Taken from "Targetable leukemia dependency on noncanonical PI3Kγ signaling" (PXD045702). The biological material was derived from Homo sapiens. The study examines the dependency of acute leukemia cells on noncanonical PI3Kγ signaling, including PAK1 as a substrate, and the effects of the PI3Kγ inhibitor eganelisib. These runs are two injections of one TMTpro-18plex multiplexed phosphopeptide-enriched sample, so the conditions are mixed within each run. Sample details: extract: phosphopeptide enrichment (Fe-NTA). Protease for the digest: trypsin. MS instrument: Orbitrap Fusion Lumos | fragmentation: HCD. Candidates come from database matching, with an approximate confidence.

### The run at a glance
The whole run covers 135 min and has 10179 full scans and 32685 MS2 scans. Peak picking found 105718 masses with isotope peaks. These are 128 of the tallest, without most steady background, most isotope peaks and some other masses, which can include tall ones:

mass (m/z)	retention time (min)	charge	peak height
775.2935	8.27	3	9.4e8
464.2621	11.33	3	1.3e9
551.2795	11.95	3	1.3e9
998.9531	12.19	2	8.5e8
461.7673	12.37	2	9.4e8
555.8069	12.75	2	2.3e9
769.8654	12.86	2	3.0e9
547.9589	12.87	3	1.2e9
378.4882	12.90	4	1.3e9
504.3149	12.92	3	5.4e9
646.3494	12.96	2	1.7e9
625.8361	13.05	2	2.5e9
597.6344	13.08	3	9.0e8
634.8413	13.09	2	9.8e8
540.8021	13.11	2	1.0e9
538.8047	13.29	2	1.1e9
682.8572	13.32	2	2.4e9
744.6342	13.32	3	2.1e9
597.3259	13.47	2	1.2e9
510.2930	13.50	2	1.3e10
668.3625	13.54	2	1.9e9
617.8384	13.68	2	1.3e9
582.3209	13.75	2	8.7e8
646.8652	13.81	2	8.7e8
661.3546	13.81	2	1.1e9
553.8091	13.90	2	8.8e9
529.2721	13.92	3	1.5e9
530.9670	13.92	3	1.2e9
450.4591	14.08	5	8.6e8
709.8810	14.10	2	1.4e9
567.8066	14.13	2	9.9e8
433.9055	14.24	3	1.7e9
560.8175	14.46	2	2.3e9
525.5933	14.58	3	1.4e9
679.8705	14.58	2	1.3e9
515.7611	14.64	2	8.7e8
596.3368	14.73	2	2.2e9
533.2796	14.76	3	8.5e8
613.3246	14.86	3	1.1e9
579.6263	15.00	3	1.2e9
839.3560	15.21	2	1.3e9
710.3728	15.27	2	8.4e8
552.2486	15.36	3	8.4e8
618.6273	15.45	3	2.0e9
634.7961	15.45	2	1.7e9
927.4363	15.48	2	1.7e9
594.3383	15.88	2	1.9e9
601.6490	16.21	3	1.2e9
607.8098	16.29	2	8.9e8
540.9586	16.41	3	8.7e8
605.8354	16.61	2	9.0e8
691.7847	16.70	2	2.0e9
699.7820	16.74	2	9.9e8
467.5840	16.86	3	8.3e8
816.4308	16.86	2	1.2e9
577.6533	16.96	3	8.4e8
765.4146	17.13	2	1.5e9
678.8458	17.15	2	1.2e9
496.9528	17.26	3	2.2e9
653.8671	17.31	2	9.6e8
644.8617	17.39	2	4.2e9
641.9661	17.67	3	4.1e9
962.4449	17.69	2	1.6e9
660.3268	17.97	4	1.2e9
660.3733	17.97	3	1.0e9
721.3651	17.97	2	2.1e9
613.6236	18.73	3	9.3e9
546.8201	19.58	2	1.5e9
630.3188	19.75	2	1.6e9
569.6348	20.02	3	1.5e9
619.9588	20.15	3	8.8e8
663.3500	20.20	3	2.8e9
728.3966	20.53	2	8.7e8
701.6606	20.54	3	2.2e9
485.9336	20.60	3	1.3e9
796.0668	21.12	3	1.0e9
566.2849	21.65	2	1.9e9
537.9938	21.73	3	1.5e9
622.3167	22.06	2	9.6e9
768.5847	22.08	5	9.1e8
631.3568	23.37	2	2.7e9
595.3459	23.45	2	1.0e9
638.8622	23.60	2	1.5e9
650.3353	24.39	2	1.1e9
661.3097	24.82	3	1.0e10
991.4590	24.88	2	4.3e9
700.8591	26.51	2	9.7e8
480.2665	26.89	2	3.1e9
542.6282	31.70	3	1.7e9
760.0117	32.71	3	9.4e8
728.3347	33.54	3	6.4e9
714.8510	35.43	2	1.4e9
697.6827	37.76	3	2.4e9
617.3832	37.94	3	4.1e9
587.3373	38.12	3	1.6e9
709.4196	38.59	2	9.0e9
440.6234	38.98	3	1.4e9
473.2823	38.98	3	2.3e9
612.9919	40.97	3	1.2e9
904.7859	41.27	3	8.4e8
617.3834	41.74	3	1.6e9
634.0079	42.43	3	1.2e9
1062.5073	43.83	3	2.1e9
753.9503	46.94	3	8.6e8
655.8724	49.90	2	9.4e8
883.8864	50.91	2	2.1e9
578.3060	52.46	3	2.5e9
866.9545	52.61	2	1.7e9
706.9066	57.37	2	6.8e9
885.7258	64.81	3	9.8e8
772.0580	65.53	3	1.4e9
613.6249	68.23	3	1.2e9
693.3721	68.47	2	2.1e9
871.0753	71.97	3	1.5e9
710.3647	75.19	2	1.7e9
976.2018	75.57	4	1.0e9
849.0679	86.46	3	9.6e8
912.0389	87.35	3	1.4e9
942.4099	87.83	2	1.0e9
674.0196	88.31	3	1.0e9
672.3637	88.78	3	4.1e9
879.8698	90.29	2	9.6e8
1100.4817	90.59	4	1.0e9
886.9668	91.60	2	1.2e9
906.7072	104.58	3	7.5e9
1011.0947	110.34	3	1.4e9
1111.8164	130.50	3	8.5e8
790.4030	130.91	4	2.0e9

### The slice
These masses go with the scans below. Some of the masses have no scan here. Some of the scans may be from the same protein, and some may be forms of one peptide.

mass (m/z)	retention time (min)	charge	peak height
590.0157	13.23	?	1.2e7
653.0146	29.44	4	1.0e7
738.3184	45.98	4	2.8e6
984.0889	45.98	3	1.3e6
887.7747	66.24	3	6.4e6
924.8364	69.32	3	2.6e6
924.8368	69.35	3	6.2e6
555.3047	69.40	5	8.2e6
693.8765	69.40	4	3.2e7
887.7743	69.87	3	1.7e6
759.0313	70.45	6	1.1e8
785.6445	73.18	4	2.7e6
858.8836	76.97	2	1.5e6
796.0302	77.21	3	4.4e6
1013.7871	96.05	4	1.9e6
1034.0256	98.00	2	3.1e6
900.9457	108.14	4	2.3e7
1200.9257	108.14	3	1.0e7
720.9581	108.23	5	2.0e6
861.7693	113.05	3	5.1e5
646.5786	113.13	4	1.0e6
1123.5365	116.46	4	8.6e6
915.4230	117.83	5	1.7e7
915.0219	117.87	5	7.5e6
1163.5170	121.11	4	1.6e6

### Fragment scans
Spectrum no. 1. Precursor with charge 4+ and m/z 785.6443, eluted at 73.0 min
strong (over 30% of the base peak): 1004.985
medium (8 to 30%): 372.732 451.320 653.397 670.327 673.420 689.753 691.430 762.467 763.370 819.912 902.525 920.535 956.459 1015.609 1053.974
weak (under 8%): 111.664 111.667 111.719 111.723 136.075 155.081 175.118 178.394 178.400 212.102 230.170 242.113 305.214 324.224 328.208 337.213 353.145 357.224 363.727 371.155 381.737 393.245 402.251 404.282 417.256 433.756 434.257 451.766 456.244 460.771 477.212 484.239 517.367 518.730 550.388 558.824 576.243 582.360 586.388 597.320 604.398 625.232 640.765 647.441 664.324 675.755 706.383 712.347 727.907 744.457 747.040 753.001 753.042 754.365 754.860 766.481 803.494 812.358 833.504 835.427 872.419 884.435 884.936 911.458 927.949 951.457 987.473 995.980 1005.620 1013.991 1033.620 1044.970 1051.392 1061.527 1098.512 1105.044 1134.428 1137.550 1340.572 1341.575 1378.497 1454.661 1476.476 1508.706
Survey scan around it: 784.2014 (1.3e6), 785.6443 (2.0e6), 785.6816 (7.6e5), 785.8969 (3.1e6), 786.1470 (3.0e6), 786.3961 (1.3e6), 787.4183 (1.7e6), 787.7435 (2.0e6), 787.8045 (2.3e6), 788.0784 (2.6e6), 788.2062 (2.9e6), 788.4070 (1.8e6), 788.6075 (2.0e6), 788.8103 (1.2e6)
Possible identities: {"[TMTpro]-VLSSAASLPGSELPSSRPEGSQGGELS[Phospho]R": "70%", "[TMTpro]-VLSSAASLPGSELPSSRPEGS[Phospho]QGGELSR": "20%"}
Localization is not certain.
Protein: Protein transport protein Sec16A (SEC16A, O15027)
Identified fragments (best match):
y1 +R	175.118
y15++	812.358
y20++	1053.974
b1 +[TMTpro]-V	404.282
b2 +L	517.367
b3 +S	604.398
b4 +S	691.430
b5 +A	762.467
b6 +A	833.504
b7 +S	920.535
b8 +L	1033.620
y3-H3PO4	357.224
y9-H3PO4	872.419
y11-H3PO4	1098.512
y15-H3PO4++	763.370
y16-H3PO4++	819.912
y17-H3PO4++	884.435
y18-H3PO4++	927.949
y19-H3PO4++	956.459
y20-H3PO4++	1004.985
y20-H2O++	1044.970
y21-H3PO4++	1061.527
y22-H3PO4++	1105.044
b3-H2O	586.388
b4-H2O	673.420
b5-H2O	744.457
b7-H2O	902.525
b8-H2O	1015.609
a8	1005.620
internal PG	155.081
internal PGS	242.113
internal PGSE	371.155
internal PGSEL	484.239
tag ion	305.214
y17-H3PO4++ 13C	884.936

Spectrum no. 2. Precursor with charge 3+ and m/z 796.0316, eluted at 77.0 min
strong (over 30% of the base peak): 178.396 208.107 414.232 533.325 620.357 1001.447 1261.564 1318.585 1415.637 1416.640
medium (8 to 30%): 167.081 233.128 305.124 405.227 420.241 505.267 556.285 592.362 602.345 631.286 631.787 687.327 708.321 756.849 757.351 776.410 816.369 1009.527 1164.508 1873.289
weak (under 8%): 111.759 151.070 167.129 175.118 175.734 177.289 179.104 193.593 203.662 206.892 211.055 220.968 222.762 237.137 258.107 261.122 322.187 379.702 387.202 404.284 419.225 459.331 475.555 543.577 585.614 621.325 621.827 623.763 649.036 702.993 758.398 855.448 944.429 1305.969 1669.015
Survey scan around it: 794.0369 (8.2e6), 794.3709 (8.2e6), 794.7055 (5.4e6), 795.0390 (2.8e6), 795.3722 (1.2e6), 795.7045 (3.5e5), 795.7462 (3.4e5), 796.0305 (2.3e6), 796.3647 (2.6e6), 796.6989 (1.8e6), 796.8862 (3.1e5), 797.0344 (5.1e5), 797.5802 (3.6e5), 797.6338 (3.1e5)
Possible identities: {"[TMTpro]-DLSSS[Phospho]PPGPYGQEMYAFR": "75%", "[TMTpro]-DLSS[Phospho]SPPGPYGQEMYAFR": "20%"}
Localization is not certain.
Protein: 5'-AMP-activated protein kinase subunit beta-2 (PRKAB2, O43741)
Identified fragments (best match):
y1 +R	175.118
y2 +F	322.187
y4 +YA	556.285
y5 +M	687.327
y6 +E	816.369
y7 +Q	944.429
y8 +G	1001.447
y9 +Y	1164.508
y10 +P	1261.564
y10++	631.286
y11 +G	1318.585
y12 +P	1415.637
y12++	708.321
y13++ +P	756.849
b1 +[TMTpro]-D	420.241
b2 +L	533.325
b3 +S	620.357
b3-H2O	602.345
b5-H3PO4	776.410
a3	592.362
internal PY-CO	233.128
internal QE	258.107
internal PY	261.122
y10++ 13C	631.787
y13++ 13C	757.351
y12 13C	1416.640

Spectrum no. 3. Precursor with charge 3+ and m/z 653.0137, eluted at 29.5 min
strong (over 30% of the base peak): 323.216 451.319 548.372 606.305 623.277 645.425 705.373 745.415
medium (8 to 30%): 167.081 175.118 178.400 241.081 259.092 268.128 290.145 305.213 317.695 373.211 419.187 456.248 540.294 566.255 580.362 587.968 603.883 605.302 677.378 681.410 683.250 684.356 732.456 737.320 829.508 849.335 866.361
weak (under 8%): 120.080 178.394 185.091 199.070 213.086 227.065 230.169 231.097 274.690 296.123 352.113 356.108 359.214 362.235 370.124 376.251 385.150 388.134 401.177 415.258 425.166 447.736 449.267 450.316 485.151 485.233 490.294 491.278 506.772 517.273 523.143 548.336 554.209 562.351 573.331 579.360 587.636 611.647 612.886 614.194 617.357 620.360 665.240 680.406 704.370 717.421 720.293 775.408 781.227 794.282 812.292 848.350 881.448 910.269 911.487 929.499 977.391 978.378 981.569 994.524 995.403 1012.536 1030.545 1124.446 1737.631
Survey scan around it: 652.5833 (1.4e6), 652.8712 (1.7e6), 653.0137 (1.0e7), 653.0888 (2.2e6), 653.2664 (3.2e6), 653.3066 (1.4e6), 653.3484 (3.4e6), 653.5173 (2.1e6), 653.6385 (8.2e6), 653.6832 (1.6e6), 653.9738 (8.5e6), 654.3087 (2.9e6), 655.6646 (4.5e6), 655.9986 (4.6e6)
Possible identities: {"[TMTpro]-GSVS[Phospho]QPSTPSPPK[TMTpro]": "98%"}
Protein: Protein transport protein Sec16A (SEC16A, O15027)
Identified fragments:
y1 +K[TMTpro]	451.319
y2 +P	548.372
y2++	274.690
y3 +P	645.425
y3++	323.216
y4 +S	732.456
y5 +P	829.508
y5++	415.258
b1 +[TMTpro]-G	362.235
b2 +S	449.267
b3 +V	548.336
b4-H3PO4	617.357
b5-H3PO4	745.415
b7-H3PO4	929.499
b8-H3PO4	1030.545
precursor-H3PO4+++	620.360
tag ion	305.213

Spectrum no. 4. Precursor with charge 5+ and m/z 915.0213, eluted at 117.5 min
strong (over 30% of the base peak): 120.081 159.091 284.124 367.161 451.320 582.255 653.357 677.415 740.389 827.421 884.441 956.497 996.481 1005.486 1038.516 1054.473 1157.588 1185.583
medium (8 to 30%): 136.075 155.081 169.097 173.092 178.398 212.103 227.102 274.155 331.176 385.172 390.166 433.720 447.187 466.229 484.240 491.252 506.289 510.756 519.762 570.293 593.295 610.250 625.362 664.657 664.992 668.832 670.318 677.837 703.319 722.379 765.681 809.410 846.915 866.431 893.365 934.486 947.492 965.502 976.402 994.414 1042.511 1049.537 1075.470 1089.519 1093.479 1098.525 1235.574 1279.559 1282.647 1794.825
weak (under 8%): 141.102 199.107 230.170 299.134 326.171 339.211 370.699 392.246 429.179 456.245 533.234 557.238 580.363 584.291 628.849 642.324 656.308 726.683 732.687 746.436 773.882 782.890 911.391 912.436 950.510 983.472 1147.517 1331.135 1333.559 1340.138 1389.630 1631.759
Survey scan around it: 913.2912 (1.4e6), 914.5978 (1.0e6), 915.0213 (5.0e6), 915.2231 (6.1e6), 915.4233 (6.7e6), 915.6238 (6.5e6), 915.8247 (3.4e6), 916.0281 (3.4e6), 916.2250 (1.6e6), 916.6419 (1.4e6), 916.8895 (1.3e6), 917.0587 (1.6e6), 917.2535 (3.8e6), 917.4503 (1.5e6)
Possible identities: {"[TMTpro]-SNFSSGPGFPEYGYPADTVWPAMEQVS[Phospho]SRPTS[Phospho]PEK[TMTpro]": "45%", "[TMTpro]-SNFSSGPGFPEYGYPADTVWPAMEQVSS[Phospho]RPTS[Phospho]PEK[TMTpro]": "45%"}
Localization is not certain.
Protein: Protein transport protein Sec16A (SEC16A, O15027)
Identified fragments (best match):
y1 +K[TMTpro]	451.320
y2 +E	580.363
y3 +P	677.415
y3++	339.211
y6 +PTS[Phospho]	1042.511
y15++	1054.473
y15+++	703.319
y16++ +W	1147.517
b1 +[TMTpro]-S	392.246
b2 +N	506.289
b3 +F	653.357
b4 +S	740.389
b5 +S	827.421
b6 +G	884.441
b8 +PG	1038.516
b9 +F	1185.583
b10 +P	1282.647
b13 +EYG	1631.759
b14 +Y	1794.825
y4-H3PO4	746.436
y9-H3PO4++	677.837
y15-H3PO4++	1005.486
y16-H3PO4++	1098.525
y21-H3PO4++	1340.138
b4-H2O	722.379
b5-H2O	809.410
b6-H2O	866.431
a3	625.362
a9	1157.588
internal PA-CO	141.102
internal GP	155.081
internal PA	169.097
internal PT	199.107
internal GPG	212.103
internal PE	227.102
internal PAD	284.124
internal SGPG	299.134
internal PADT	385.172
internal PEY	390.166
internal PAME	429.179
internal PEYG	447.187
internal PADTV	484.240
internal PAMEQ	557.238
internal PEYGY	610.250
internal PAMEQV	656.308
internal PADTVW	670.318
immonium F	120.081
immonium Y	136.075
immonium W	159.091

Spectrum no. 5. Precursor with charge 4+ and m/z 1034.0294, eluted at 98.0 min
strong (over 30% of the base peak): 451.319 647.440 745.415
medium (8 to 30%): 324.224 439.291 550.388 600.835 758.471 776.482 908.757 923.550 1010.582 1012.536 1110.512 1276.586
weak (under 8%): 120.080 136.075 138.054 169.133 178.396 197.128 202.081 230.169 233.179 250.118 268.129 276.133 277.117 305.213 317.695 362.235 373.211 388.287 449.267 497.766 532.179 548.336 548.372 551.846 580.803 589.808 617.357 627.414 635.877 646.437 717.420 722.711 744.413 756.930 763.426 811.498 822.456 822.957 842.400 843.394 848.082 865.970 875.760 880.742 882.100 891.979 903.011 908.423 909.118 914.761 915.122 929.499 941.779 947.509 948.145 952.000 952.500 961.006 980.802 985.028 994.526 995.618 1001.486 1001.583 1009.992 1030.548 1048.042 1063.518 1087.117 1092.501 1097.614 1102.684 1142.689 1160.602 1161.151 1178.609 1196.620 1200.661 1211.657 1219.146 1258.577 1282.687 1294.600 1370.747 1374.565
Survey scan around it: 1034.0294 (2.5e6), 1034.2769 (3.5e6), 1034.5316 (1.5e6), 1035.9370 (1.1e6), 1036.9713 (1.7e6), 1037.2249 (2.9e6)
Possible identities: {"[TMTpro]-GSVS[Phospho]QPSTPS[Phospho]PPK[TMTpro]PTGIFQTSANSSFEPVK[TMTpro] selected as M+1": "50%", "[TMTpro]-GSVSQPST[Phospho]PS[Phospho]PPK[TMTpro]PTGIFQTSANSSFEPVK[TMTpro] selected as M+1": "25%", "[TMTpro]-GSVS[Phospho]QPST[Phospho]PSPPK[TMTpro]PTGIFQTSANSSFEPVK[TMTpro] selected as M+1": "15%"}
Localization is not certain.
Protein: Protein transport protein Sec16A (SEC16A, O15027)
Identified fragments (best match):
y1 +K[TMTpro]	451.319
y2 +V	550.388
y3 +P	647.440
y3++	324.224
y4 +E	776.482
y5 +F	923.550
y6 +S	1010.582
y7 +S	1097.614
y8 +N	1211.657
y9 +A	1282.687
y20++	1370.747
b1 +[TMTpro]-G	362.235
b2 +S	449.267
b3 +V	548.336
b5 +S[Phospho]Q	843.394
b13++	1009.992
y4-H2O	758.471
b4-H3PO4	617.357
b5-H3PO4	745.415
b7-H3PO4	929.499
b8-H3PO4	1030.548
b8-H2O	1110.512
b10-H3PO4	1294.600
b10-H2O	1374.565
b13-H3PO4++	961.006
b13-NH3++	1001.486
internal PV-CO	169.133
internal PV	197.128
internal NS	202.081
internal FQ	276.133
internal FE	277.117
internal PPK[TMTpro]	627.414
immonium F	120.080
tag ion	305.213

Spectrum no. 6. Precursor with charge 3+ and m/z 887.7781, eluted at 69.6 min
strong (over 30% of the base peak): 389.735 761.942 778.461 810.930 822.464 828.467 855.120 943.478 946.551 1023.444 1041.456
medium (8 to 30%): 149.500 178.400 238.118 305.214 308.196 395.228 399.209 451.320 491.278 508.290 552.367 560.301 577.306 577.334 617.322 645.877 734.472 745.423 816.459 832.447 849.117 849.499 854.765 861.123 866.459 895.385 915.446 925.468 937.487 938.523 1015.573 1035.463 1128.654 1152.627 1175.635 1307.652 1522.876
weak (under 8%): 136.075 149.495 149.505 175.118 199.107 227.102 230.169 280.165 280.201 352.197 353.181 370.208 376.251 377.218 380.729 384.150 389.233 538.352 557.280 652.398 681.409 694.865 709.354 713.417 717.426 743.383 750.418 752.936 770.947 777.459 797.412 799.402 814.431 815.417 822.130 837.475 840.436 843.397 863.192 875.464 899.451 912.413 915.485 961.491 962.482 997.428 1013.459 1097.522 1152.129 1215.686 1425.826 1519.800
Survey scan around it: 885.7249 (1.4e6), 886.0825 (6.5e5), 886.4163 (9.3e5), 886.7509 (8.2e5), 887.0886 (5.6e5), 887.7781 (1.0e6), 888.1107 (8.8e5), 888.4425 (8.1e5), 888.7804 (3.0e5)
Possible identities: {"[TMTpro]-ADS[Phospho]GPTQPPLSLS[Phospho]PAPETK[TMTpro]": "98%"}
Protein: Protein transport protein Sec16A (SEC16A, O15027)
Identified fragments:
y1 +K[TMTpro]	451.320
y2 +T	552.367
y3 +E	681.409
y4 +P	778.461
y4++	389.735
y5 +A	849.499
y6 +P	946.551
y7++ +S[Phospho]	557.280
y12++	810.930
b1 +[TMTpro]-A	376.251
b2 +D	491.278
b7	1041.456
y4-H2O++	380.729
y7-H3PO4	1015.573
y7-H3PO4++	508.290
y8-H3PO4	1128.654
y9-H3PO4	1215.686
y11-H3PO4	1425.826
y11-H3PO4++	713.417
y12-H3PO4	1522.876
y12-H3PO4++	761.942
b3-H3PO4	560.301
b4-H3PO4	617.322
b6-H3PO4	815.417
b6-H2O	895.385
b7-H3PO4	943.478
b7-H2O	1023.444
a7	1013.459
precursor-H3PO4+++	855.120
internal PT	199.107
internal PE	227.102
internal PPL	308.196
internal PPLS	395.228
tag ion	305.214

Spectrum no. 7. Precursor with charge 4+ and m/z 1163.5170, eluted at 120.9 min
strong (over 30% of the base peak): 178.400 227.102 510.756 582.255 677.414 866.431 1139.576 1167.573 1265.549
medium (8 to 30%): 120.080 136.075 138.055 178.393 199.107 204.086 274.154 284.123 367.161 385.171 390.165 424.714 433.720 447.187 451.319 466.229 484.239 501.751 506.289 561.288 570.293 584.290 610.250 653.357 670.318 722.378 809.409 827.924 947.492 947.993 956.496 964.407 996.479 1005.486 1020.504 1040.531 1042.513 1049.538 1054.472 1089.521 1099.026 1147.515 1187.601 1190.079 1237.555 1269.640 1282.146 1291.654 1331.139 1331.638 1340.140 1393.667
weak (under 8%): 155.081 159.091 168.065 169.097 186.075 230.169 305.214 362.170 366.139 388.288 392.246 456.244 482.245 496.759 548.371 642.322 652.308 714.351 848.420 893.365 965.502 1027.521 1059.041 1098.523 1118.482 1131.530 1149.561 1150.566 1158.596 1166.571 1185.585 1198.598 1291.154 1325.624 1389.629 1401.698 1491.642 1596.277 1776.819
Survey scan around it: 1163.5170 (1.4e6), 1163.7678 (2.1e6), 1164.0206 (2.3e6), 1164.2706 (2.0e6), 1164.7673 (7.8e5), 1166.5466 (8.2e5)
Possible identities: {"[TMTpro]-SNFS[Phospho]SGPGFPEYGYPADTVWPAMEQVSS[Phospho]RPTS[Phospho]PEK[TMTpro]": "35%", "[TMTpro]-SNFS[Phospho]SGPGFPEYGYPADTVWPAMEQVS[Phospho]SRPTS[Phospho]PEK[TMTpro]": "30%", "[TMTpro]-SNFSS[Phospho]GPGFPEYGYPADTVWPAMEQVSS[Phospho]RPTS[Phospho]PEK[TMTpro]": "10%", "[TMTpro]-SNFSS[Phospho]GPGFPEYGYPADTVWPAMEQVS[Phospho]SRPTS[Phospho]PEK[TMTpro]": "10%"}
Localization is not certain.
Protein: Protein transport protein Sec16A (SEC16A, O15027), if the peptide is right
Identified fragments (best match):
y1 +K[TMTpro]	451.319
y3 +PE	677.414
y6 +PTS[Phospho]	1042.513
y15++	1054.472
y16++ +W	1147.515
b1 +[TMTpro]-S	392.246
b2 +N	506.289
b3 +F	653.357
b6 +S[Phospho]SG	964.407
b8 +PG	1118.482
b9 +F	1265.549
b11 +PE	1491.642
y15-H3PO4++	1005.486
y16-H3PO4++	1098.523
y21-H3PO4++	1340.140
b4-H3PO4	722.378
b5-H3PO4	809.409
b6-H3PO4	866.431
b8-H3PO4	1020.504
b9-H3PO4	1167.573
b11-H3PO4	1393.667
b14-H3PO4	1776.819
a9	1237.555
internal PAD	284.123
internal PADT	385.171
internal PEY	390.165
internal PEYG	447.187
internal PADTV	484.239
internal PEYGY	610.250
internal PADTVW	670.318
immonium F	120.080
immonium Y	136.075
immonium W	159.091
tag ion	305.214

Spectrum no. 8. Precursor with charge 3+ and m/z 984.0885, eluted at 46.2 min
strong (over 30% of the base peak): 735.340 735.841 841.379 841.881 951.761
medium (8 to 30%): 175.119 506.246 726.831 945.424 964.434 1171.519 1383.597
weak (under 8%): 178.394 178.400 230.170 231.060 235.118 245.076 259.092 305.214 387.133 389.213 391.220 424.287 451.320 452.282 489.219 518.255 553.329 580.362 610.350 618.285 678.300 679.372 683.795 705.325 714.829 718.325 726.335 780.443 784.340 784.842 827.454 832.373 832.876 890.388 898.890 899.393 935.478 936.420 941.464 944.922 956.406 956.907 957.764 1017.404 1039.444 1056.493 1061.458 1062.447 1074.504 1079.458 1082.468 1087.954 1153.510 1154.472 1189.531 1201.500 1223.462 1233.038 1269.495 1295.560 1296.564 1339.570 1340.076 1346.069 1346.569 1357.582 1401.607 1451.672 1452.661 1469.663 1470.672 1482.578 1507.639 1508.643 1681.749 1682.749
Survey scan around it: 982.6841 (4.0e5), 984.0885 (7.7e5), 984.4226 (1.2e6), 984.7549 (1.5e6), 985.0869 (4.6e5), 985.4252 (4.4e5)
Possible identities: {"[TMTpro]-FTGS[Phospho]FDDDPDPHRDPYGEEVDR": "99%"}
Protein: Protein transport protein Sec16A (SEC16A, O15027)
Identified fragments:
y1 +R	175.119
y3 +VD	389.213
y4 +E	518.255
y8	964.434
y9 +D	1079.458
y10++ +R	618.285
y12 +PH	1469.663
y12++	735.340
y14 +PD	1681.749
y14++	841.379
y15++ +D	898.890
y16++ +D	956.406
b1 +[TMTpro]-F	452.282
b2 +T	553.329
b3 +G	610.350
b6 +S[Phospho]FD	1039.444
b7 +D	1154.472
b8 +D	1269.495
y9-H2O	1061.458
y11-NH3++	678.300
y12-H2O	1451.672
y12-H2O++	726.335
y12-NH3++	726.831
y13-NH3++	784.340
y14-H2O++	832.373
y15-NH3++	890.388
b4-H3PO4	679.372
b6-H3PO4	941.464
b7-H3PO4	1056.493
b8-H3PO4	1171.519
b10-H3PO4	1383.597
b14-H3PO4++	944.922
b21-H3PO4++	1339.570
a1	424.287
internal DD	231.060
internal PH	235.118
internal EE	259.092
internal PHR	391.220
internal DPHR	506.246
internal PDPHRD	718.325
tag ion	305.214
y12++ 13C	735.841
y13-NH3++ 13C	784.842
y14++ 13C	841.881
b14-H3PO4++ 13C	945.424
b21-H3PO4++ 13C	1340.076
y12 13C	1470.672

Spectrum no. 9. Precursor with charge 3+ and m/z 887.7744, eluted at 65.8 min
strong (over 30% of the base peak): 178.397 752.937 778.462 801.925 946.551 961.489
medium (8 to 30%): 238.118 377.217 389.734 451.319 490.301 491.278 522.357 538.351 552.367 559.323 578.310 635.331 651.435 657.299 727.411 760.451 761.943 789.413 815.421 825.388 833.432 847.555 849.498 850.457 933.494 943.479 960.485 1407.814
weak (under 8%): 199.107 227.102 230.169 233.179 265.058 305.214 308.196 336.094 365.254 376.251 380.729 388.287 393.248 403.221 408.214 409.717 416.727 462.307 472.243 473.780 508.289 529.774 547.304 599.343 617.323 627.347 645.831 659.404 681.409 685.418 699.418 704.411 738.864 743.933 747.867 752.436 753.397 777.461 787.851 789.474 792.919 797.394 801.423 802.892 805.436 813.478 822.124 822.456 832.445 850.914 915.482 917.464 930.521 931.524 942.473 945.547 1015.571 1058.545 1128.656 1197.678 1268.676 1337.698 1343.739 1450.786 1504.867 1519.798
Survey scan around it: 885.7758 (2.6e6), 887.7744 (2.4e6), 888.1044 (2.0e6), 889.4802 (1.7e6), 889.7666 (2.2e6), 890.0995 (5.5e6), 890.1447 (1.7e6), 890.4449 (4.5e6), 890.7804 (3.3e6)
Same precursor as scan 6, but 4 min earlier. A modification may sit on another residue here, which would move the fragments between the two sites. The peaks in common include that scan's b2, y1, y2, y3, y4, y4++, y5 and y6.
Possible identities: {"[TMTpro]-ADSGPTQPPLS[Phospho]LS[Phospho]PAPETK[TMTpro]": "99%"}
Protein: Protein transport protein Sec16A (SEC16A, O15027)
Identified fragments:
y1 +K[TMTpro]	451.319
y2 +T	552.367
y3 +E	681.409
y4 +P	778.462
y4++	389.734
y5 +A	849.498
y6 +P	946.551
y6++	473.780
y12++	850.914
b1 +[TMTpro]-A	376.251
b2 +D	491.278
b3 +S	578.310
b4 +G	635.331
b6 +PT	833.432
b7 +Q	961.489
b8 +P	1058.545
b10 +PL	1268.676
y4-H2O	760.451
y4-H2O++	380.729
y7-H3PO4	1015.571
y7-H3PO4++	508.289
y8-H3PO4	1128.656
y11-H3PO4++	753.397
y12-H3PO4++	801.925
b4-H2O	617.323
b6-H2O	815.421
b7-H2O	943.479
b11-H3PO4	1337.698
b12-H3PO4	1450.786
a6	805.436
a7	933.494
internal PT	199.107
internal PE	227.102
internal S[Phospho]P	265.058
internal PPL	308.196
internal S[Phospho]PA	336.094
tag ion	305.214

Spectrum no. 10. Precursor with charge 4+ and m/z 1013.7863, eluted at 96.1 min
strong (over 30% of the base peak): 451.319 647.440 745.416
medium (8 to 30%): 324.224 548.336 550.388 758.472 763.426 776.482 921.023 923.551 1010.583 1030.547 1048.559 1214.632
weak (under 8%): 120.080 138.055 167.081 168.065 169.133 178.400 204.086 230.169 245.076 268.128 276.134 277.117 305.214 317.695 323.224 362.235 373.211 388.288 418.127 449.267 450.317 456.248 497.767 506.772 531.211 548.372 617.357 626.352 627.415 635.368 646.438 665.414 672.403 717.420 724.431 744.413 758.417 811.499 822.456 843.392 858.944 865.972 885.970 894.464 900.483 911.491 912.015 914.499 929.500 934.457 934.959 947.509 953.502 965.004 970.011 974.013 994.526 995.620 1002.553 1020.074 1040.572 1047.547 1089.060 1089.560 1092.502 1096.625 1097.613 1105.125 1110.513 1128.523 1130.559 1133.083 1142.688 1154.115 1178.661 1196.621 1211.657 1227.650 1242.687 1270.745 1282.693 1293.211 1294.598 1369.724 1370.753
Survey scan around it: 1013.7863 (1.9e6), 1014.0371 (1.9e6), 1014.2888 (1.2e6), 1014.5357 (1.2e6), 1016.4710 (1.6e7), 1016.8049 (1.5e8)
Possible identities: {"[TMTpro]-GSVSQPSTPS[Phospho]PPK[TMTpro]PTGIFQTSANSSFEPVK[TMTpro]": "45%", "[TMTpro]-GSVSQPST[Phospho]PSPPK[TMTpro]PTGIFQTSANSSFEPVK[TMTpro]": "40%", "[TMTpro]-GSVSQPS[Phospho]TPSPPK[TMTpro]PTGIFQTSANSSFEPVK[TMTpro]": "15%"}
Localization is not certain.
Protein: Protein transport protein Sec16A (SEC16A, O15027)
Identified fragments (best match):
y1 +K[TMTpro]	451.319
y2 +V	550.388
y3 +P	647.440
y3++	324.224
y4 +E	776.482
y5 +F	923.551
y6 +S	1010.583
y7 +S	1097.613
y8 +N	1211.657
y9 +A	1282.693
y10 +S	1369.724
y20++	1370.753
b1 +[TMTpro]-G	362.235
b2 +S	449.267
b3 +V	548.336
b4 +S	635.368
b5 +Q	763.426
b7 +PS	947.509
b8 +T	1048.559
b13++	970.011
b17++	1154.115
b18++ +F	1227.650
y4-H2O	758.472
b4-H2O	617.357
b5-H2O	745.416
b7-H2O	929.500
b8-H2O	1030.547
b10-H3PO4	1214.632
b10-H2O	1294.598
b13-H3PO4++	921.023
b15-H3PO4++	1020.074
b16-NH3++	1089.060
b17-H3PO4++	1105.125
b18-H3PO4++	1178.661
b19-H3PO4++	1242.687
b20-H3PO4++	1293.211
internal FQ	276.134
internal FE	277.117
internal PPK[TMTpro]	627.415
immonium F	120.080
tag ion	305.214
b16-NH3++ 13C	1089.560

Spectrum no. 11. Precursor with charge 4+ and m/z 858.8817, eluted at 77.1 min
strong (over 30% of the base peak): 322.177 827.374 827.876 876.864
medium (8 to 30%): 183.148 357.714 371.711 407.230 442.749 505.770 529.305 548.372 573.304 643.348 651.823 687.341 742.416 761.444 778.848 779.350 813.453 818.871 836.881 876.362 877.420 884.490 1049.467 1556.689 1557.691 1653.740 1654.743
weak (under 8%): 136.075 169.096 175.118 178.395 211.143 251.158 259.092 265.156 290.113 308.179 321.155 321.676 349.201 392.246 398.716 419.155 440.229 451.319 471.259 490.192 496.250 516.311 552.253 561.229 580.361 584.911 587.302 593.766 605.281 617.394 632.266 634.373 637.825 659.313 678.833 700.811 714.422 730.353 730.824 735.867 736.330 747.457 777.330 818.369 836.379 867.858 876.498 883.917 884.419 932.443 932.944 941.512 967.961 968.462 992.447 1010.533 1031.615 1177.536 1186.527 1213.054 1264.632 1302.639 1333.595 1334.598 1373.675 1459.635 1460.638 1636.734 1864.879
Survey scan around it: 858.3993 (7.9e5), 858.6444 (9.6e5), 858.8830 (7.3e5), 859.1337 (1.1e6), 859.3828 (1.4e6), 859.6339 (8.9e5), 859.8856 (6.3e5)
Possible identities: {"[TMTpro]-SHNVAAGS[Phospho]YEAPLPPGS[Phospho]FHGDFAYGTYR": "99%"}
Protein: Protein transport protein Sec16A (SEC16A, O15027)
Identified fragments:
y1 +R	175.118
y4 +GTY	496.250
y5 +Y	659.313
y6 +A	730.353
y7 +F	877.420
y8 +D	992.447
y9 +G	1049.467
y10 +H	1186.527
y10++	593.766
y11 +F	1333.595
y15++	876.362
b1 +[TMTpro]-S	392.246
b2 +H	529.305
b2++	265.156
b3 +N	643.348
b3++	322.177
b4 +V	742.416
b4++	371.711
b5 +A	813.453
b5++	407.230
b6 +A	884.490
b6++	442.749
b7 +G	941.512
b7++	471.259
b10++ +S[Phospho]YE	700.811
b11++ +A	736.330
y2-NH3	321.155
y13-H3PO4	1459.635
y14-H3PO4	1556.689
y14-H3PO4++	778.848
y15-H3PO4	1653.740
y15-H3PO4++	827.374
y15-NH3++	867.858
y16-H3PO4++	883.917
y17-H3PO4++	932.443
y18-H3PO4++	967.961
b5-NH3++	398.716
b8-H3PO4	1010.533
b8-H3PO4++	505.770
b9-H3PO4++	587.302
b10-H3PO4	1302.639
b10-H3PO4++	651.823
b11-H3PO4	1373.675
b11-H3PO4++	687.341
b12-H3PO4++	735.867
a4	714.422
internal AP	169.096
internal PL-CO	183.148
internal PL	211.143
immonium Y	136.075
y14-H3PO4++ 13C	779.350
y15-H3PO4++ 13C	827.876
y15++ 13C	876.864
y16-H3PO4++ 13C	884.419
y17-H3PO4++ 13C	932.944
y18-H3PO4++ 13C	968.462
y11 13C	1334.598
y13-H3PO4 13C	1460.638
y14-H3PO4 13C	1557.691
y15-H3PO4 13C	1654.743

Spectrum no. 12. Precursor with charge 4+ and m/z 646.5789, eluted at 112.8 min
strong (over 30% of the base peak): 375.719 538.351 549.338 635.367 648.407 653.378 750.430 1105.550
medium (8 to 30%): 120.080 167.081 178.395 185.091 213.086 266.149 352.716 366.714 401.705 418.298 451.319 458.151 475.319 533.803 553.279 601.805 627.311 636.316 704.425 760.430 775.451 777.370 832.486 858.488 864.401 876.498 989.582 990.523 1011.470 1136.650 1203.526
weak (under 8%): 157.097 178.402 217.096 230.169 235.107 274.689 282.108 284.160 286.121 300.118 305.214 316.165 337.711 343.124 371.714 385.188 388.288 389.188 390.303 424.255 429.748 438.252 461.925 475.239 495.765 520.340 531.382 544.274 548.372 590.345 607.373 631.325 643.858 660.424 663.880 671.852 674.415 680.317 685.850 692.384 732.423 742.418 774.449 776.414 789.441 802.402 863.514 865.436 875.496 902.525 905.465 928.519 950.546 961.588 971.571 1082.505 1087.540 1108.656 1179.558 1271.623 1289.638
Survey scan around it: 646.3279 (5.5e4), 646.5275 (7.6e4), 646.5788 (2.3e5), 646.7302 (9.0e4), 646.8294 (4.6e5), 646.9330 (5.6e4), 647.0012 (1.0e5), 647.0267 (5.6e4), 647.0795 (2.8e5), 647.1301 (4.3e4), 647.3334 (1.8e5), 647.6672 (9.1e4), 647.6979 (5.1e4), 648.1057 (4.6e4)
Possible identities: {"[TMTpro]-IMVGS[Phospho]TDDPSVFSLPDSK[TMTpro]": "85%", "[TMTpro]-IMVGST[Phospho]DDPSVFSLPDSK[TMTpro]": "15%"}
Localization is not certain.
Protein: 5'-AMP-activated protein kinase subunit beta-2 (PRKAB2, O43741)
Identified fragments (best match):
y1 +K[TMTpro]	451.319
y2 +S	538.351
y3 +D	653.378
y4 +P	750.430
y4++	375.719
y5 +L	863.514
y6 +S	950.546
b1 +[TMTpro]-I	418.298
b2 +M	549.338
b3 +V	648.407
b8	1203.526
y2-H2O	520.340
y3-H2O	635.367
y4-H2O	732.423
y4-H2O++	366.714
b5-H3PO4	774.449
b6-H3PO4	875.496
b7-H3PO4	990.523
b8-H3PO4	1105.550
b10-H3PO4	1289.638
a1	390.303
internal VG	157.097
internal PS-H2O	167.081
internal PS	185.091
internal DP	213.086
internal FS-H2O	217.096
internal FS	235.107
internal PSV-H2O	266.149
internal DPS-H2O	282.108
internal PSV	284.160
internal DPS	300.118
immonium F	120.080
tag ion	305.214

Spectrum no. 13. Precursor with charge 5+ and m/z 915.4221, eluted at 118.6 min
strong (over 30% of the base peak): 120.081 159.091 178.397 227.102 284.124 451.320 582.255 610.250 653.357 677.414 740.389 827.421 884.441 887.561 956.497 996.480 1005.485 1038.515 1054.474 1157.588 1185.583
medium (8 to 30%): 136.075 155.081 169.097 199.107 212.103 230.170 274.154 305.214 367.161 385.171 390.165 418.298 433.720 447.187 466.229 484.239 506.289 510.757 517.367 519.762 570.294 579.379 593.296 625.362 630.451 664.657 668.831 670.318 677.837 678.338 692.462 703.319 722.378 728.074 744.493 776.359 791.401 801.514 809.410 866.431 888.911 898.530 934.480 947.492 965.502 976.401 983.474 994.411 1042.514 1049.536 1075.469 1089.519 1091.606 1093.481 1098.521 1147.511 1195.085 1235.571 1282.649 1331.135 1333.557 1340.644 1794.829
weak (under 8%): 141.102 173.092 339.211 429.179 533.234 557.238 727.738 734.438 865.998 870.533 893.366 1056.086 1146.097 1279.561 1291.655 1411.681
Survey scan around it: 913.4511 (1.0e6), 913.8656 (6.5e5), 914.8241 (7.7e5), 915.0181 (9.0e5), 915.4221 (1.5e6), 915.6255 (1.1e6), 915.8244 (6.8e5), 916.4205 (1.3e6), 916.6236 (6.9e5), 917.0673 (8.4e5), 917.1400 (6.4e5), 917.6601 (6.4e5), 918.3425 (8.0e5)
Possible identities: {"[TMTpro]-SNFSSGPGFPEYGYPADTVWPAMEQVS[Phospho]SRPTS[Phospho]PEK[TMTpro] selected as M+2": "50%", "[TMTpro]-SNFSSGPGFPEYGYPADTVWPAMEQVSS[Phospho]RPTS[Phospho]PEK[TMTpro] selected as M+2": "40%"}
Localization is not certain.
Protein: Protein transport protein Sec16A (SEC16A, O15027)
Identified fragments (best match):
y1 +K[TMTpro]	451.320
y3 +PE	677.414
y3++	339.211
y6 +PTS[Phospho]	1042.514
y10++	776.359
y15++	1054.474
y15+++	703.319
y16++ +W	1147.511
b2 +[TMTpro]-SN	506.289
b3 +F	653.357
b4 +S	740.389
b5 +S	827.421
b6 +G	884.441
b8 +PG	1038.515
b9 +F	1185.583
b11 +PE	1411.681
b14 +YGY	1794.829
y9-H3PO4++	677.837
y11-H3PO4++	791.401
y15-H3PO4++	1005.485
y16-H3PO4++	1098.521
b4-H2O	722.378
b5-H2O	809.410
b6-H2O	866.431
a3	625.362
a9	1157.588
internal PA-CO	141.102
internal GP	155.081
internal PA	169.097
internal PT	199.107
internal GPG	212.103
internal PE	227.102
internal PAD	284.124
internal PADT	385.171
internal PEY	390.165
internal PAME	429.179
internal PEYG	447.187
internal PADTV	484.239
internal PAMEQ	557.238
internal PEYGY	610.250
internal PADTVW	670.318
immonium F	120.081
immonium Y	136.075
immonium W	159.091
tag ion	305.214
y9-H3PO4++ 13C	678.338

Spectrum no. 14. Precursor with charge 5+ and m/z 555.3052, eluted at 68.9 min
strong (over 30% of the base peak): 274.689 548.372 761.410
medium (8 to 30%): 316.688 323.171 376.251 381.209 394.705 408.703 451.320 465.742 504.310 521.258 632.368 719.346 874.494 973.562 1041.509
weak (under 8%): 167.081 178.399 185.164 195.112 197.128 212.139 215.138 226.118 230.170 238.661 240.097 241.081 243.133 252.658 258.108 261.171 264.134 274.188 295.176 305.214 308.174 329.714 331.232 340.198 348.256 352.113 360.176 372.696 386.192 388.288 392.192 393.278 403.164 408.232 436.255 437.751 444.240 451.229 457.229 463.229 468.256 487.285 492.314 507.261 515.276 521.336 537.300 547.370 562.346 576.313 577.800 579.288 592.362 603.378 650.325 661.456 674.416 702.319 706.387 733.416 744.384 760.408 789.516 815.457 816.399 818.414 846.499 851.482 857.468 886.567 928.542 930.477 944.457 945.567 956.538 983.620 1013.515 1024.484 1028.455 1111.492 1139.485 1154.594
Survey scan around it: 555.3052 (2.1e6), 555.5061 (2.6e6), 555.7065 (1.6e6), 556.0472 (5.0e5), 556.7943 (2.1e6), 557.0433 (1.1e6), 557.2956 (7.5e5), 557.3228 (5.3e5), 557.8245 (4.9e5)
Possible identities: {"[TMTpro]-AQQELVPPQQQAS[Phospho]PPQLPK[TMTpro]": "99%"}
Protein: Protein transport protein Sec16A (SEC16A, O15027)
Identified fragments:
y1 +K[TMTpro]	451.320
y2 +P	548.372
y2++	274.689
y3 +L	661.456
y3++	331.232
y4 +Q	789.516
y5 +P	886.567
y6 +P	983.620
y6++	492.314
b1 +[TMTpro]-A	376.251
b2 +Q	504.310
b3 +Q	632.368
b4 +E	761.410
b5 +L	874.494
b6 +V	973.562
y8-H3PO4++	562.346
y13-H3PO4++	851.482
b2-NH3	487.285
b4-NH3	744.384
b5-NH3	857.468
b6-NH3	956.538
a1	348.256
a4	733.416
a5	846.499
a6	945.567
internal PP	195.112
internal VP	197.128
internal EL-CO	215.138
internal PQ	226.118
internal QE-H2O	240.097
internal EL	243.133
internal QE	258.108
internal PPQ	323.171
internal PPQL	436.255
internal PPQQ	451.229
internal PPQQQ	579.288
internal PPQQQA	650.325
tag ion	305.214

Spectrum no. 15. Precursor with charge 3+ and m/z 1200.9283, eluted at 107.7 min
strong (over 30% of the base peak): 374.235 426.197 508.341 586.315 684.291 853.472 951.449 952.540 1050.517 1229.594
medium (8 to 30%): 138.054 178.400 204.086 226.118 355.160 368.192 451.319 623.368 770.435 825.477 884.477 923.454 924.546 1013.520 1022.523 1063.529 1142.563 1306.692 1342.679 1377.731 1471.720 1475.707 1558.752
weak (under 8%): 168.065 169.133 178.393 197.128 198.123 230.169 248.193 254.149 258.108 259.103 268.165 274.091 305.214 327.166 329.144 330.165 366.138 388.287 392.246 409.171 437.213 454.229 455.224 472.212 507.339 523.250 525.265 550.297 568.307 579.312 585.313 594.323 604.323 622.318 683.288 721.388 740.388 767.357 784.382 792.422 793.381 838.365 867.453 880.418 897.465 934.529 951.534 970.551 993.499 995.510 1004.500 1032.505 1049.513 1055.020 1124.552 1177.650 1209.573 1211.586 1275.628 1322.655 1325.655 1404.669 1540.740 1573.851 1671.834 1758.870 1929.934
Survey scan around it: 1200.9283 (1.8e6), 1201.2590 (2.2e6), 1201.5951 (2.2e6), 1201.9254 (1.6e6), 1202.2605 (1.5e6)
Possible identities: {"[TMTpro]-S[Phospho]PDPGIVPQEAPVGNSLSELSEENFDGK[TMTpro]": "99%"}
Protein: Protein transport protein Sec16A (SEC16A, O15027)
Identified fragments:
y1 +K[TMTpro]	451.319
y2 +G	508.341
y3 +D	623.368
y4 +F	770.435
y5 +N	884.477
y6 +E	1013.520
y7 +E	1142.563
y8 +S	1229.594
y9 +L	1342.679
y10 +E	1471.720
y11 +S	1558.752
y13 +SL	1758.870
y17++	1063.529
y22++	1325.655
b1 +[TMTpro]-S[Phospho]	472.212
b3 +PD	684.291
b5 +PG	838.365
b6 +I	951.449
b7 +V	1050.517
b9 +PQ	1275.628
b10 +E	1404.669
b11 +A	1475.707
b13 +PV	1671.834
b16 +GNS	1929.934
y5-NH3	867.453
y6-H2O	995.510
y7-H2O	1124.552
y8-H2O	1211.586
y11-H2O	1540.740
y17-NH3++	1055.020
b3-H3PO4	586.315
b5-H3PO4	740.388
b6-H3PO4	853.472
b7-H3PO4	952.540
b7-H2O	1032.505
b9-H3PO4	1177.650
b10-H3PO4	1306.692
b11-H3PO4	1377.731
b13-H3PO4	1573.851
a6	923.454
a7	1022.523
internal VP-CO	169.133
internal VP	197.128
internal PQ-CO	198.123
internal PQ	226.118
internal PVG	254.149
internal QE	258.108
internal GNS	259.103
internal PGI	268.165
internal QEA	329.144
internal LSE	330.165
internal PQE	355.160
internal PVGN	368.192
internal PQEA	426.197
internal VPQE	454.229
internal PVGNS	455.224
internal PQEAP	523.250
internal PVGNSL	568.307
internal PDPGIV	579.312
internal PQEAPV	622.318
tag ion	305.214

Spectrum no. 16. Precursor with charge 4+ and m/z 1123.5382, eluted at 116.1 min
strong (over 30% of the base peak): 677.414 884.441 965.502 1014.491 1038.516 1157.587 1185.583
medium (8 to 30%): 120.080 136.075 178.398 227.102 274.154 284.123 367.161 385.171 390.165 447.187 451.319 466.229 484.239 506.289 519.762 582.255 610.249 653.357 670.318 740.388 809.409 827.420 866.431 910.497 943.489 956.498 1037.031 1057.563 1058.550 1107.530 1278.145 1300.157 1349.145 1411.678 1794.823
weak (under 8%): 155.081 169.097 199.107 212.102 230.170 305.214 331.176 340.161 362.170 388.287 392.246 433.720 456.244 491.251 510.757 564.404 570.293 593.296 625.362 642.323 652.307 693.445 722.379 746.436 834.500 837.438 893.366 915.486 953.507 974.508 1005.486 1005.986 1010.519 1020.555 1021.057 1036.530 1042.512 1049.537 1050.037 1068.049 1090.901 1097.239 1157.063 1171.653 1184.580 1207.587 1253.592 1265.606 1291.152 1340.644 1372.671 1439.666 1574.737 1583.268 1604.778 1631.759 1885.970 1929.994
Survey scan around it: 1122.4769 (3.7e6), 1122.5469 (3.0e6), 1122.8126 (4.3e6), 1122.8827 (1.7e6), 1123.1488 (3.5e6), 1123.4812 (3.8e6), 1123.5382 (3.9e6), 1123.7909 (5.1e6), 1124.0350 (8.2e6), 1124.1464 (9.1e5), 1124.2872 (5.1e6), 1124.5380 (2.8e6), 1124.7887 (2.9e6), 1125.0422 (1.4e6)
Possible identities: {"[TMTpro]-SNFSSGPGFPEYGYPADTVWPAMEQVSSRPTS[Phospho]PEK[TMTpro]": "95%"}
Protein: Protein transport protein Sec16A (SEC16A, O15027)
Identified fragments:
y1 +K[TMTpro]	451.319
y3 +PE	677.414
y6 +PTS[Phospho]	1042.512
y9 +SSR	1372.671
y10+++ +V	491.251
y15++	1014.491
y16++ +W	1107.530
y17++ +V	1157.063
y18++ +T	1207.587
y21++ +PAD	1349.145
b1 +[TMTpro]-S	392.246
b2 +N	506.289
b3 +F	653.357
b4 +S	740.388
b5 +S	827.420
b6 +G	884.441
b8 +PG	1038.516
b9 +F	1185.583
b11 +PE	1411.678
b12 +Y	1574.737
b13 +G	1631.759
b14 +Y	1794.823
y4-H3PO4	746.436
y15-H3PO4	1929.994
y15-H3PO4++	965.502
y15-H2O++	1005.486
y15-NH3++	1005.986
y16-H3PO4++	1058.550
y21-H3PO4++	1300.157
y21-NH3++	1340.644
y26-H3PO4++	1604.778
b4-H2O	722.379
b5-H2O	809.409
b6-H2O	866.431
b10-NH3	1265.606
a3	625.362
a8	1010.519
a9	1157.587
internal GP	155.081
internal PA	169.097
internal PT	199.107
internal GPG	212.102
internal PE	227.102
internal PAD	284.123
internal PADT	385.171
internal PEY	390.165
internal PEYG	447.187
internal PADTV	484.239
internal PEYGY	610.249
internal PADTVW	670.318
immonium F	120.080
immonium Y	136.075
tag ion	305.214

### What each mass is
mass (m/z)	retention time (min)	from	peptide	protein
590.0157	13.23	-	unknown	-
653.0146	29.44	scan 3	[TMTpro]-GSVS[Phospho]QPSTPSPPK[TMTpro]	SEC16A
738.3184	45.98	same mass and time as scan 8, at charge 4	[TMTpro]-FTGS[Phospho]FDDDPDPHRDPYGEEVDR	SEC16A
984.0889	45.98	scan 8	[TMTpro]-FTGS[Phospho]FDDDPDPHRDPYGEEVDR	SEC16A
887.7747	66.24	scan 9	[TMTpro]-ADSGPTQPPLS[Phospho]LS[Phospho]PAPETK[TMTpro]	SEC16A
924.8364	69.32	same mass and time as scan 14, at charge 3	[TMTpro]-AQQELVPPQQQAS[Phospho]PPQLPK[TMTpro]	SEC16A
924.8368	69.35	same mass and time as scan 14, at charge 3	[TMTpro]-AQQELVPPQQQAS[Phospho]PPQLPK[TMTpro]	SEC16A
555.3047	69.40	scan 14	[TMTpro]-AQQELVPPQQQAS[Phospho]PPQLPK[TMTpro]	SEC16A
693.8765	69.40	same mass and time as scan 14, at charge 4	[TMTpro]-AQQELVPPQQQAS[Phospho]PPQLPK[TMTpro]	SEC16A
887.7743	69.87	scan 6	[TMTpro]-ADS[Phospho]GPTQPPLSLS[Phospho]PAPETK[TMTpro]	SEC16A
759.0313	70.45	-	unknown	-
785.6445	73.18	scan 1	[TMTpro]-VLSSAASLPGSELPSSRPEGSQGGELS[Phospho]R (site uncertain)	SEC16A
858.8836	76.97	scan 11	[TMTpro]-SHNVAAGS[Phospho]YEAPLPPGS[Phospho]FHGDFAYGTYR	SEC16A
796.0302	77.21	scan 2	[TMTpro]-DLSSS[Phospho]PPGPYGQEMYAFR (site uncertain)	PRKAB2
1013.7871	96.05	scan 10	[TMTpro]-GSVSQPSTPS[Phospho]PPK[TMTpro]PTGIFQTSANSSFEPVK[TMTpro] (site uncertain)	SEC16A
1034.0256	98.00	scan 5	[TMTpro]-GSVS[Phospho]QPSTPS[Phospho]PPK[TMTpro]PTGIFQTSANSSFEPVK[TMTpro] selected as M+1 (site uncertain)	SEC16A
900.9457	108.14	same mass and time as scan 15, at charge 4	[TMTpro]-S[Phospho]PDPGIVPQEAPVGNSLSELSEENFDGK[TMTpro]	SEC16A
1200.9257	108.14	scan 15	[TMTpro]-S[Phospho]PDPGIVPQEAPVGNSLSELSEENFDGK[TMTpro]	SEC16A
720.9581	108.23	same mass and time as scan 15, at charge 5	[TMTpro]-S[Phospho]PDPGIVPQEAPVGNSLSELSEENFDGK[TMTpro]	SEC16A
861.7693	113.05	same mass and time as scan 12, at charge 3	[TMTpro]-IMVGS[Phospho]TDDPSVFSLPDSK[TMTpro] (site uncertain)	PRKAB2
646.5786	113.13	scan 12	[TMTpro]-IMVGS[Phospho]TDDPSVFSLPDSK[TMTpro] (site uncertain)	PRKAB2
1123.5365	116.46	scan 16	[TMTpro]-SNFSSGPGFPEYGYPADTVWPAMEQVSSRPTS[Phospho]PEK[TMTpro]	SEC16A
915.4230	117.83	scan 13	[TMTpro]-SNFSSGPGFPEYGYPADTVWPAMEQVS[Phospho]SRPTS[Phospho]PEK[TMTpro] selected as M+2 (site uncertain)	SEC16A
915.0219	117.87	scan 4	[TMTpro]-SNFSSGPGFPEYGYPADTVWPAMEQVS[Phospho]SRPTS[Phospho]PEK[TMTpro] (site uncertain)	SEC16A
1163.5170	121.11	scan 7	[TMTpro]-SNFS[Phospho]SGPGFPEYGYPADTVWPAMEQVSS[Phospho]RPTS[Phospho]PEK[TMTpro] (only a guess)	SEC16A, if the peptide is right

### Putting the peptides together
- Scans 1, 3, 4, 5, 6, 8, 9, 10, 11, 13, 14, 15 and 16: 9 peptides of Protein transport protein Sec16A (SEC16A, O15027). These scans cover residues 586-615, 1057-1075, 1324-1345, 1382-1444, 2022-2049, 2071-2089 and 2265-2292 of its 2357 residues. Scan 7 may belong here too.
- Scans 2 and 12: 2 peptides of 5'-AMP-activated protein kinase subunit beta-2 (PRKAB2, O43741). These scans cover residues 35-52 and 180-197 of its 272 residues.